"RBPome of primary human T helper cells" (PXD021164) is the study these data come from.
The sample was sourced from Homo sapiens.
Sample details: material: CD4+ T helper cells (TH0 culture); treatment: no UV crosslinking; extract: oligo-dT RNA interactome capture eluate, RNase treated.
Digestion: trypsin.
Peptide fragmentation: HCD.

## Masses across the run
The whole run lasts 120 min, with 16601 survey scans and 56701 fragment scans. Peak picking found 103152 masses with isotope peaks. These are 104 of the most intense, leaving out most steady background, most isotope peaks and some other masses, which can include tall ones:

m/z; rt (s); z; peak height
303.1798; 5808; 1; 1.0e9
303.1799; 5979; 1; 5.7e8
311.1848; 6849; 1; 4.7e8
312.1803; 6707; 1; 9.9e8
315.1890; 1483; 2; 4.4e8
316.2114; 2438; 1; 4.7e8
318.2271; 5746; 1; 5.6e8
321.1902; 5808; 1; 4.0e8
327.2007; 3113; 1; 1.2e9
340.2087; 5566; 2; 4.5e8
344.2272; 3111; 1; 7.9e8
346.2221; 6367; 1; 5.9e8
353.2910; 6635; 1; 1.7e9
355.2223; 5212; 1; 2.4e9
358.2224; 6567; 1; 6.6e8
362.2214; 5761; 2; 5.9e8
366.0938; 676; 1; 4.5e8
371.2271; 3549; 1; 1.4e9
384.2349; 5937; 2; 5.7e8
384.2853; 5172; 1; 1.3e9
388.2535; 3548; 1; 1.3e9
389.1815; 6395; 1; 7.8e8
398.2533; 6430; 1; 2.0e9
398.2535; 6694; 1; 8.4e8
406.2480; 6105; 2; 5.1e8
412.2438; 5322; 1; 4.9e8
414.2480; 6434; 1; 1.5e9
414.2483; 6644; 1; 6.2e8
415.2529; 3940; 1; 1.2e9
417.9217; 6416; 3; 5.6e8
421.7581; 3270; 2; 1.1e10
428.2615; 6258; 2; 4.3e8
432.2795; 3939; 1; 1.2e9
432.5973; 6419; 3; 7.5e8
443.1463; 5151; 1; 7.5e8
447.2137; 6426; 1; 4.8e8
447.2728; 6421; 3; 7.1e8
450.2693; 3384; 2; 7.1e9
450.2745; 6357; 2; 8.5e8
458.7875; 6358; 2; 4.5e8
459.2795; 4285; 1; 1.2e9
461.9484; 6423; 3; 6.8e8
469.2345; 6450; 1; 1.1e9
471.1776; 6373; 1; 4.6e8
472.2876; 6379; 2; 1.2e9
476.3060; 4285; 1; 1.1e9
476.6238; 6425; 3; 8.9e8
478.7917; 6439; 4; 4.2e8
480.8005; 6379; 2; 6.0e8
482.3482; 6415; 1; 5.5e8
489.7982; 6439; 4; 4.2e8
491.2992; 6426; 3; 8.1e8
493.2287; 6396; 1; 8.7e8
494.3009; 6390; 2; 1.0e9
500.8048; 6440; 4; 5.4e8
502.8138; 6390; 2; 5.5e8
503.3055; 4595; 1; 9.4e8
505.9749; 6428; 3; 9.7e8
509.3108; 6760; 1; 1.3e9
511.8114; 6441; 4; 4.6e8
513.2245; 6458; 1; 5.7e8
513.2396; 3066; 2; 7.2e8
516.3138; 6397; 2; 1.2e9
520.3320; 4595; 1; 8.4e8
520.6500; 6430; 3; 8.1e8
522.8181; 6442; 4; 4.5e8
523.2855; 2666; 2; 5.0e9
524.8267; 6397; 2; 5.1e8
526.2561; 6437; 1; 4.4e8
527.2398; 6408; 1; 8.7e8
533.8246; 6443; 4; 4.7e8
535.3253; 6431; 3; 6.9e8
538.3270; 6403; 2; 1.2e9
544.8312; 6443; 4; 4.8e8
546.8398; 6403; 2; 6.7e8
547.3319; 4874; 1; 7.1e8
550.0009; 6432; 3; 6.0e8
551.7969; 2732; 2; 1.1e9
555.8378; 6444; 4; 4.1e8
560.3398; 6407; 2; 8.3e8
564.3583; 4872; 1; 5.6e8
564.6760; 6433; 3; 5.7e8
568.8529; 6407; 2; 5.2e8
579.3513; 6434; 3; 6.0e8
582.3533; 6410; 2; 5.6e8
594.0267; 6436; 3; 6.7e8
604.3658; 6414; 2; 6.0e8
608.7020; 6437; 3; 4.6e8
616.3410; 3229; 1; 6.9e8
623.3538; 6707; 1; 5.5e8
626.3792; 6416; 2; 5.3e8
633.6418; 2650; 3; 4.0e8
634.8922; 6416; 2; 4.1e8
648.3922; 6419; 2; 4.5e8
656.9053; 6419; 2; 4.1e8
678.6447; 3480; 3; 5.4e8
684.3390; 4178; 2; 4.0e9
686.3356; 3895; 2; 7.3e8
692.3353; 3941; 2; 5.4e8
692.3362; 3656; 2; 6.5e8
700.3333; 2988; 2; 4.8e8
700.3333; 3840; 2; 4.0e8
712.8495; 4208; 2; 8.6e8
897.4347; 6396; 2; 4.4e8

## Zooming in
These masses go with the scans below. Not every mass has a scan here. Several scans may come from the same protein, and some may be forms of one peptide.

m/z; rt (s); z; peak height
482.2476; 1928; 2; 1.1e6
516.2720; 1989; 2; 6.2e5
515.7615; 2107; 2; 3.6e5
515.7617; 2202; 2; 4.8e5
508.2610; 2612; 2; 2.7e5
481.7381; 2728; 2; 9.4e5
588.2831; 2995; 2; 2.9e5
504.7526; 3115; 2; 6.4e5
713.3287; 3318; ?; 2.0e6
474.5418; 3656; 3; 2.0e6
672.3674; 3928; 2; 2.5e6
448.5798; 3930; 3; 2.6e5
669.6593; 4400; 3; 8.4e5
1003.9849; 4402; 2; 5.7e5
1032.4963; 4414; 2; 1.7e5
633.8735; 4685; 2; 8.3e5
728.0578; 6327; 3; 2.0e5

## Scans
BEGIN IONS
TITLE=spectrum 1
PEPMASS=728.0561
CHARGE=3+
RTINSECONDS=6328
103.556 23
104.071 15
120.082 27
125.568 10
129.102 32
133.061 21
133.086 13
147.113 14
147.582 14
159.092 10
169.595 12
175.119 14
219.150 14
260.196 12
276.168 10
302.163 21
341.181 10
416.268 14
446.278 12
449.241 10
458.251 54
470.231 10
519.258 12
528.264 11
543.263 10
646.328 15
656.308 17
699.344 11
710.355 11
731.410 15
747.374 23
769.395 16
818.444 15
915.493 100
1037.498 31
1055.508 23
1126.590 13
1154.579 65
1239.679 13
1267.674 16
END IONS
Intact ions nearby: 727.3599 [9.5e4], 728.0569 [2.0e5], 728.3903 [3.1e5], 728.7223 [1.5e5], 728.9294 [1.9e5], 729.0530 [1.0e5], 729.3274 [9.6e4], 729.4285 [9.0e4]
Labelled peaks: [(147.113, "y1 +K"), (260.196, "y2 +I"), (446.278, "y3 +W"), (731.410, "y6 +GVE"), (818.444, "y7 +S"), (915.493, "y8 +P"), (458.251, "y8^2"), (699.344, "b7"), (1055.508, "b11"), (528.264, "b11^2"), (1154.579, "b12 +V"), (1267.674, "b13 +I"), (129.102, "y1-18"), (449.241, "y8-18^2"), (1037.498, "b11-18"), (519.258, "b11-18^2"), (1126.590, "a12"), (1239.679, "a13"), (341.181, "internal PSGV"), (656.308, "internal PSGVEW"), (159.092, "immonium W")]
Possible peptides:
#1 Q[Ammonia-loss]LSSSGRPTASVIPSGVEWIK, 0.35
#2 anything else, 0.65
Protein: Sulfide:quinone oxidoreductase, mitochondrial (SQOR, Q9Y6N5), if the peptide is right

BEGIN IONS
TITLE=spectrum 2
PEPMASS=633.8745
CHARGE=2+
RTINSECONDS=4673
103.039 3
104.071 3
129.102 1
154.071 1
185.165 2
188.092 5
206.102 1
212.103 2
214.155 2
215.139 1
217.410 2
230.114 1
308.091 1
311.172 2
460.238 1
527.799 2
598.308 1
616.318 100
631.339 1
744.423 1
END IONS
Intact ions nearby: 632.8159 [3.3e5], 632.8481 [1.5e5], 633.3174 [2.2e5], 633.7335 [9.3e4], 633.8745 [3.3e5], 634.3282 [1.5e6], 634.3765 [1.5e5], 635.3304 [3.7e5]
Labelled peaks: [(631.339, "y5"), (744.423, "y6 +L"), (527.799, "y9^2 +PNV"), (129.102, "y1-18"), (185.165, "a2")]
Possible peptides:
#1 IVPNVLLE[Carbamidomethyl]QGK, 0.35
#2 anything else, 0.65
Protein: Citrate synthase, mitochondrial (CS, O75390), if the peptide is right

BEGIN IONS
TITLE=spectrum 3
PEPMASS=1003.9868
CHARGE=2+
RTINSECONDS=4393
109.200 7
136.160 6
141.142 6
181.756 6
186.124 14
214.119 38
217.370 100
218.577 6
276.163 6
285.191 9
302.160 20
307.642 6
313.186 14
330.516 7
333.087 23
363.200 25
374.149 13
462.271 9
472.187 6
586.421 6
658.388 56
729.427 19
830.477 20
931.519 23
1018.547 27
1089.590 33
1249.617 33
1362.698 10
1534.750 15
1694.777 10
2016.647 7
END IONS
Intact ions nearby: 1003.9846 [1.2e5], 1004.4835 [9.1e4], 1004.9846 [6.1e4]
Labelled peaks: [(276.163, "y2 +TR"), (363.200, "y3 +S"), (462.271, "y4 +V"), (658.388, "y6 +PV"), (729.427, "y7 +A"), (830.477, "y8 +T"), (931.519, "y9 +T"), (1018.547, "y10 +S"), (1089.590, "y11 +A"), (1249.617, "y12 +C[Carbamidomethyl]"), (1362.698, "y13 +L"), (1534.750, "y15 +GD"), (1694.777, "y16 +C[Carbamidomethyl]"), (214.119, "b3 +GGV"), (313.186, "b4 +V"), (186.124, "a3"), (285.191, "a4"), (333.087, "internal C[Carbamidomethyl]GD")]
Possible peptides:
#1 GGVVC[Carbamidomethyl]GDLC[Carbamidomethyl]ASTTAPVVSTR, 0.99
Protein: Keratin, type II cuticular Hb6 (KRT86, O43790) (or a close relative), a common contaminant

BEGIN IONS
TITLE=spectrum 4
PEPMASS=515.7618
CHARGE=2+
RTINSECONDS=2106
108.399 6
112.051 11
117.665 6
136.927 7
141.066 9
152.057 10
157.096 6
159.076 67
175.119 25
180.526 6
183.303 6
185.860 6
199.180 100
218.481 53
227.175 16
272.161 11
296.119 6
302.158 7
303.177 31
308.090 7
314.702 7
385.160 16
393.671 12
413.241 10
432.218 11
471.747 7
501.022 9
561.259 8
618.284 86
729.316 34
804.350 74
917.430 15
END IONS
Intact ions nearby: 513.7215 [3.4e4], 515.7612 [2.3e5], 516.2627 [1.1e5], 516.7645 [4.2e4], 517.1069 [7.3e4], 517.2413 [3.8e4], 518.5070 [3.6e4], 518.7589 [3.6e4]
Labelled peaks: [(175.119, "y1 +R"), (303.177, "y2 +Q"), (432.218, "y3 +E"), (561.259, "y4 +E"), (618.284, "y5 +G"), (804.350, "y6 +E[Carbamidomethyl]"), (917.430, "y7 +L"), (227.175, "b2 +LL"), (413.241, "b3 +E[Carbamidomethyl]"), (393.671, "y6-18^2"), (199.180, "a2")]
Possible peptides:
#1 LLE[Carbamidomethyl]GEEQR, 0.75
#2 anything else, 0.25
Protein: Keratin, type II cuticular Hb6 (KRT86, O43790) (or a close relative), a common contaminant, if the peptide is right

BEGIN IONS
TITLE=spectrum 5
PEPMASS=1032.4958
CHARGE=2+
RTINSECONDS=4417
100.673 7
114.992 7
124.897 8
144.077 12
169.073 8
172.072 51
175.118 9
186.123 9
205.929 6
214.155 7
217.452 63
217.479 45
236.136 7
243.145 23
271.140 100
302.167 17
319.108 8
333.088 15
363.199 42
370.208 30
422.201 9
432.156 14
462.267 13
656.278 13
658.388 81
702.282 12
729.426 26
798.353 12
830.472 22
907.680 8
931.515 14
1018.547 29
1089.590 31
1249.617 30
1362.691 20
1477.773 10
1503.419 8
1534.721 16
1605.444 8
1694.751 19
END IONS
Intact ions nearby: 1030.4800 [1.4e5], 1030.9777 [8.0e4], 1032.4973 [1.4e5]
Against scan 3, the neutral mass is about 57.02 Da heavier. The peaks in common include that scan's y6, y7, y8, y9, y10, y11, y12 and y13. Moved by the same mass: that scan's b3 to 271.140, b4 to 370.208.
Labelled peaks: [(175.118, "y1 +R"), (363.199, "y3 +ST"), (462.267, "y4 +V"), (658.388, "y6 +PV"), (729.426, "y7 +A"), (830.472, "y8 +T"), (931.515, "y9 +T"), (1018.547, "y10 +S"), (1089.590, "y11 +A"), (1249.617, "y12 +C[Carbamidomethyl]"), (1362.691, "y13 +L"), (172.072, "b2 +[Carbamidomethyl]-GG"), (271.140, "b3 +V"), (370.208, "b4 +V"), (702.282, "b7 +C[Carbamidomethyl]GD"), (144.077, "a2"), (243.145, "a3"), (319.108, "internal C[Carbamidomethyl]AS"), (333.088, "internal C[Carbamidomethyl]GD"), (432.156, "internal VC[Carbamidomethyl]GD")]
Possible peptides:
#1 [Carbamidomethyl]-GGVVC[Carbamidomethyl]GDLC[Carbamidomethyl]ASTTAPVVSTR, 0.75
#2 anything else, 0.25
Protein: Keratin, type II cuticular Hb6 (KRT86, O43790) (or a close relative), a common contaminant, if the peptide is right

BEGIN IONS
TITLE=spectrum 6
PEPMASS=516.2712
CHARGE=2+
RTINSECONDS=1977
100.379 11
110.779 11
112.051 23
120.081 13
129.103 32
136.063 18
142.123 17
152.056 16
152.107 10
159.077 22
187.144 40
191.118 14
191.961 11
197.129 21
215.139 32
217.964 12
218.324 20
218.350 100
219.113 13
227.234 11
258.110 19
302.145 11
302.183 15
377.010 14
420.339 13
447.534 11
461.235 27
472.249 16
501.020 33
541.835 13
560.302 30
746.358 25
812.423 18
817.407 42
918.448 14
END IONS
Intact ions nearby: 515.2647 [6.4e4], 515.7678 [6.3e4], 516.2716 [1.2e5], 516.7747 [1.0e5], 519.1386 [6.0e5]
Labelled peaks: [(461.235, "y4"), (560.302, "y5 +V"), (746.358, "y6 +E[Carbamidomethyl]"), (817.407, "y7 +A"), (918.448, "y8 +T"), (215.139, "b2 +LT"), (472.249, "b4 +AE[Carbamidomethyl]"), (129.103, "y1-18"), (197.129, "b2-18"), (187.144, "a2")]
Possible peptides:
#1 LTAE[Carbamidomethyl]VENAK, 0.90
Protein: Keratin, type II cuticular Hb6 (KRT86, O43790) (or a close relative), a common contaminant

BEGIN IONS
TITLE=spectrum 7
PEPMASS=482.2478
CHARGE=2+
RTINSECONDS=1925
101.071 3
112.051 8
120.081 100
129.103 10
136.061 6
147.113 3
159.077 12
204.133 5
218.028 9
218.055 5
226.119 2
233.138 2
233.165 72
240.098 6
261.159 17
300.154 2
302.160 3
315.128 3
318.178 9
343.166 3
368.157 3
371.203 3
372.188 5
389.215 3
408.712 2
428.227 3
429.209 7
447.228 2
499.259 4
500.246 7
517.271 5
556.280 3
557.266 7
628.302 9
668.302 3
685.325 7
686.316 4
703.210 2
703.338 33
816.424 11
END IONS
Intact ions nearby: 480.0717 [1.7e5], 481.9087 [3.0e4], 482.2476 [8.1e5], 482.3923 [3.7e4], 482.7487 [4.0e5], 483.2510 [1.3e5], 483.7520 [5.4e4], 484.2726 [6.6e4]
Labelled peaks: [(147.113, "y1 +K"), (389.215, "y3 +QN"), (517.271, "y4 +Q"), (816.424, "y6 +LE[Carbamidomethyl]"), (408.712, "y6^2"), (261.159, "b2 +FL"), (447.228, "b3 +E[Carbamidomethyl]"), (703.338, "b5 +QQ"), (129.103, "y1-18"), (371.203, "y3-18"), (372.188, "y3-17"), (499.259, "y4-18"), (500.246, "y4-17"), (343.166, "y5-18^2"), (429.209, "b3-18"), (557.266, "b4-18"), (685.325, "b5-18"), (686.316, "b5-17"), (233.165, "a2"), (300.154, "internal LE[Carbamidomethyl]"), (315.128, "internal E[Carbamidomethyl]Q"), (101.071, "immonium Q"), (120.081, "immonium F")]
Possible peptides:
#1 FLE[Carbamidomethyl]QQNK, 0.75
#2 anything else, 0.25
Protein: Keratin, type II cytoskeletal 5 (KRT5, P13647) (or a close relative), a common contaminant, if the peptide is right

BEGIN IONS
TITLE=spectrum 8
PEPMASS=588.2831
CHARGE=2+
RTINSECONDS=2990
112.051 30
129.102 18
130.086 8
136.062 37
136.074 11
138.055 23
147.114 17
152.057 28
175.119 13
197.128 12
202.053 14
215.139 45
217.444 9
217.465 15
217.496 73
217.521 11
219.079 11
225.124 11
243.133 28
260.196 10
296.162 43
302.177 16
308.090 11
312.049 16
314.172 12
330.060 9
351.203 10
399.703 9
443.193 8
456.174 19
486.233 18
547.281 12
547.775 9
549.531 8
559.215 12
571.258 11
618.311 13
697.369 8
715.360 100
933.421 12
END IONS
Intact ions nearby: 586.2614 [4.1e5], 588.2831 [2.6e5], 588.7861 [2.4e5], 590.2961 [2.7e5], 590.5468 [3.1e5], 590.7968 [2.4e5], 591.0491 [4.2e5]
Labelled peaks: [(147.114, "y1 +K"), (260.196, "y2 +L"), (618.311, "y5 +GE[Carbamidomethyl]D"), (715.360, "y6 +P"), (933.421, "y8 +AM[Oxidation]"), (243.133, "b2 +EL"), (314.172, "b3 +A"), (129.102, "y1-18"), (130.086, "y1-17"), (225.124, "b2-18"), (296.162, "b3-18"), (443.193, "b4-18"), (215.139, "a2"), (456.174, "internal PGE[Carbamidomethyl]D")]
Possible peptides:
#1 ELAM[Oxidation]PGE[Carbamidomethyl]DLK, 0.40
#2 ELAM[Oxidation]PGED[Carbamidomethyl]LK, 0.35
#3 anything else, 0.25
The fragments leave the site open.
Protein: Elongation factor Tu, mitochondrial (TUFM, P49411), if the peptide is right

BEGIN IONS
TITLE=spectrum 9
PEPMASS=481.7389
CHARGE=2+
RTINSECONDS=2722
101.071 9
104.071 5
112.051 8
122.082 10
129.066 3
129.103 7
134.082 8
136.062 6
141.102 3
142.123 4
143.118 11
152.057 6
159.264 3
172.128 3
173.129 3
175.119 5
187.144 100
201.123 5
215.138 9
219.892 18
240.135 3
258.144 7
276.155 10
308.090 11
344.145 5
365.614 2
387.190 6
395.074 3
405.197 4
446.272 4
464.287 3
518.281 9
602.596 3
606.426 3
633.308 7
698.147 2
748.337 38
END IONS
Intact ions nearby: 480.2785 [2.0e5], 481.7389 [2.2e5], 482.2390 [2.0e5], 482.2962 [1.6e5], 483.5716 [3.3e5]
Labelled peaks: [(276.155, "y2 +EK"), (405.197, "y3 +E"), (518.281, "y4 +L"), (633.308, "y5 +D"), (748.337, "y6 +D"), (215.138, "b2 +TI"), (129.103, "y1-18"), (258.144, "y2-18"), (387.190, "y3-18"), (187.144, "a2"), (344.145, "internal IDD")]
Possible peptides:
#1 TIDDLEEK, 0.90
Protein: Tropomyosin alpha-4 chain (TPM4, P67936)

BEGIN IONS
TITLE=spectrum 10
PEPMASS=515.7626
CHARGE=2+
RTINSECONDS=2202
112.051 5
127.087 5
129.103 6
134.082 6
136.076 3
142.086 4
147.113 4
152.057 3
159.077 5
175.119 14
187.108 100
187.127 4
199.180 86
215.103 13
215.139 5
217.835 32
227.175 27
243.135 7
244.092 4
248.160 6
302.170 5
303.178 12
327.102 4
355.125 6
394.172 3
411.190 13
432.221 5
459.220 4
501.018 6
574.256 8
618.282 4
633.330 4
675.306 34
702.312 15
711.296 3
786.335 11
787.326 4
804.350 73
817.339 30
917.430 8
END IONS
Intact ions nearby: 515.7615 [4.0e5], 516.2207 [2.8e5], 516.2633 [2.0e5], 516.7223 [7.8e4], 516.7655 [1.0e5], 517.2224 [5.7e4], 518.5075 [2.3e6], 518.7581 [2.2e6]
Labelled peaks: [(175.119, "y1 +R"), (303.178, "y2 +Q"), (432.221, "y3 +E"), (618.282, "y4 +E[Carbamidomethyl]"), (675.306, "y5 +G"), (804.350, "y6 +E"), (917.430, "y7 +L"), (459.220, "y7^2"), (227.175, "b2 +LL"), (786.335, "y6-18"), (787.326, "y6-17"), (199.180, "a2"), (215.139, "internal LE-28"), (243.135, "internal LE"), (244.092, "internal GE[Carbamidomethyl]")]
Possible peptides:
#1 LLEGE[Carbamidomethyl]EQR, 0.70
#2 anything else, 0.30
Protein: Keratin, type II cuticular Hb6 (KRT86, O43790) (or a close relative), a common contaminant, if the peptide is right

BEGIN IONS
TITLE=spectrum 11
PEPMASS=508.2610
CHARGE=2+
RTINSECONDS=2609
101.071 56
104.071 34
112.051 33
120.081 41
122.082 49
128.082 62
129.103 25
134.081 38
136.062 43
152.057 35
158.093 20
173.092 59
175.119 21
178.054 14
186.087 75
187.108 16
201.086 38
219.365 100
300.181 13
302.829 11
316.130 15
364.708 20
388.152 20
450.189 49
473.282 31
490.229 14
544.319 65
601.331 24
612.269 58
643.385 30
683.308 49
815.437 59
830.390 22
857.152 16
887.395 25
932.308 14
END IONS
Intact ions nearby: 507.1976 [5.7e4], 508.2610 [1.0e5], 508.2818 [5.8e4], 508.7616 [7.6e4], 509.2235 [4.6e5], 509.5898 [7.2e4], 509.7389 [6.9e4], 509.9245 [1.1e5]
Labelled peaks: [(175.119, "y1 +R"), (473.282, "y4 +ALN"), (544.319, "y5 +A"), (643.385, "y6 +V"), (815.437, "y8 +GD"), (201.086, "b2 +AE"), (158.093, "y1-17"), (173.092, "a2")]
Possible peptides:
#1 AEGDVAALNR, 0.99
Protein: Tropomyosin alpha-4 chain (TPM4, P67936)

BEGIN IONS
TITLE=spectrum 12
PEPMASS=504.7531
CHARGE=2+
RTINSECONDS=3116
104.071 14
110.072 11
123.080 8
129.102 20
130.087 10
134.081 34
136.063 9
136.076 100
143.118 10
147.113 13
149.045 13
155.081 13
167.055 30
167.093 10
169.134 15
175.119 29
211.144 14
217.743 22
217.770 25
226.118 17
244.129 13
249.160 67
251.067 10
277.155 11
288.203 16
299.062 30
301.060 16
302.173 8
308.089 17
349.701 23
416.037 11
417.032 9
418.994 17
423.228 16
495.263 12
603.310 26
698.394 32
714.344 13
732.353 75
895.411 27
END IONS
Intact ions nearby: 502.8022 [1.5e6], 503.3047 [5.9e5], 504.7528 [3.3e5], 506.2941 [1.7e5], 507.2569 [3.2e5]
Labelled peaks: [(175.119, "y1 +R"), (288.203, "y2 +I"), (603.310, "y4 +E[Carbamidomethyl]E"), (732.353, "y5 +E"), (895.411, "y6 +Y"), (277.155, "b2 +LY"), (714.344, "y5-18"), (249.160, "a2"), (136.076, "immonium Y")]
Possible peptides:
#1 LYEE[Carbamidomethyl]EIR, 0.35
#2 LYEEE[Carbamidomethyl]IR, 0.35
#3 anything else, 0.30
The fragments leave the site open.
Protein: Keratin, type II cuticular Hb6 (KRT86, O43790) (or a close relative), a common contaminant, if the peptide is right

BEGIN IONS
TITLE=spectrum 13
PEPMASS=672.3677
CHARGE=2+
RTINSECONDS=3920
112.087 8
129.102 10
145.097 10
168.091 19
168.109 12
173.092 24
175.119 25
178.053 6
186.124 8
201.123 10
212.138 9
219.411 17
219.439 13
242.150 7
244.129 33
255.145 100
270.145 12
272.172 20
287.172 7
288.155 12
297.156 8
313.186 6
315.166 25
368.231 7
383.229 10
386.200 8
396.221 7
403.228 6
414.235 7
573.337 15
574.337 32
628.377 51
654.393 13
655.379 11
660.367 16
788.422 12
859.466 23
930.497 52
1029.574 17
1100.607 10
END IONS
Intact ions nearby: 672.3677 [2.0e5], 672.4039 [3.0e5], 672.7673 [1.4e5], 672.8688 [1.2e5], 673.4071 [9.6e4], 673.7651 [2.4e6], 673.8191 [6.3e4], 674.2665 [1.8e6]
Labelled peaks: [(175.119, "y1 +R"), (403.228, "y3 +LD"), (573.337, "y5 +GI"), (660.367, "y6 +S"), (788.422, "y7 +Q"), (859.466, "y8 +A"), (930.497, "y9 +A"), (1029.574, "y10 +V"), (1100.607, "y11 +A"), (173.092, "b2 +TA"), (244.129, "b3 +A"), (315.166, "b4 +A"), (414.235, "b5 +V"), (386.200, "y3-17"), (297.156, "b4-18"), (396.221, "b5-18"), (145.097, "a2"), (287.172, "a4"), (242.150, "internal AAV"), (313.186, "internal AAAV"), (112.087, "immonium R-17")]
Possible peptides:
#1 TAAAVAAQSGILDR, 0.99
Protein: Sulfide:quinone oxidoreductase, mitochondrial (SQOR, Q9Y6N5)

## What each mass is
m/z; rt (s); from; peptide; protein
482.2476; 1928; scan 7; FLE[Carbamidomethyl]QQNK (uncertain); KRT5 (or a close relative), a contaminant, if the peptide is right
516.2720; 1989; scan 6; LTAE[Carbamidomethyl]VENAK; KRT86 (or a close relative), a contaminant
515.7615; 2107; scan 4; LLE[Carbamidomethyl]GEEQR (uncertain); KRT86 (or a close relative), a contaminant, if the peptide is right
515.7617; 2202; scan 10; LLEGE[Carbamidomethyl]EQR (uncertain); KRT86 (or a close relative), a contaminant, if the peptide is right
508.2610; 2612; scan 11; AEGDVAALNR; TPM4
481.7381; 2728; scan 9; TIDDLEEK; TPM4
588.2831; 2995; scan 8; ELAM[Oxidation]PGE[Carbamidomethyl]DLK (only a guess); TUFM, if the peptide is right
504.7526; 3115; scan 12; LYEE[Carbamidomethyl]EIR (only a guess); KRT86 (or a close relative), a contaminant, if the peptide is right
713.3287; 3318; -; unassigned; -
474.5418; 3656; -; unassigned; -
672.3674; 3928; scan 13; TAAAVAAQSGILDR; SQOR
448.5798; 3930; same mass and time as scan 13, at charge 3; TAAAVAAQSGILDR; SQOR
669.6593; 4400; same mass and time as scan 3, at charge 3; GGVVC[Carbamidomethyl]GDLC[Carbamidomethyl]ASTTAPVVSTR; KRT86 (or a close relative), a contaminant
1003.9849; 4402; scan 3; GGVVC[Carbamidomethyl]GDLC[Carbamidomethyl]ASTTAPVVSTR; KRT86 (or a close relative), a contaminant
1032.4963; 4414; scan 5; [Carbamidomethyl]-GGVVC[Carbamidomethyl]GDLC[Carbamidomethyl]ASTTAPVVSTR (uncertain); KRT86 (or a close relative), a contaminant, if the peptide is right
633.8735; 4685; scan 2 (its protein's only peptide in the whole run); IVPNVLLE[Carbamidomethyl]QGK (only a guess); CS, if the peptide is right (rests on one peptide)
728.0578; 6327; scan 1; Q[Ammonia-loss]LSSSGRPTASVIPSGVEWIK (only a guess); SQOR, if the peptide is right

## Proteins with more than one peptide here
- Scans 3 and 6: 2 peptides of Keratin, type II cuticular Hb6 (KRT86, O43790), a common contaminant. These scans cover residues 332-340 and 433-452 of its 486 residues. 1 of the peptides could also come from a close relative. Scans 4, 5, 10 and 12 may belong here too.
- Scans 9 and 11: 2 peptides of Tropomyosin alpha-4 chain (TPM4, P67936). These scans cover residues 45-54 and 216-223 of its 248 residues.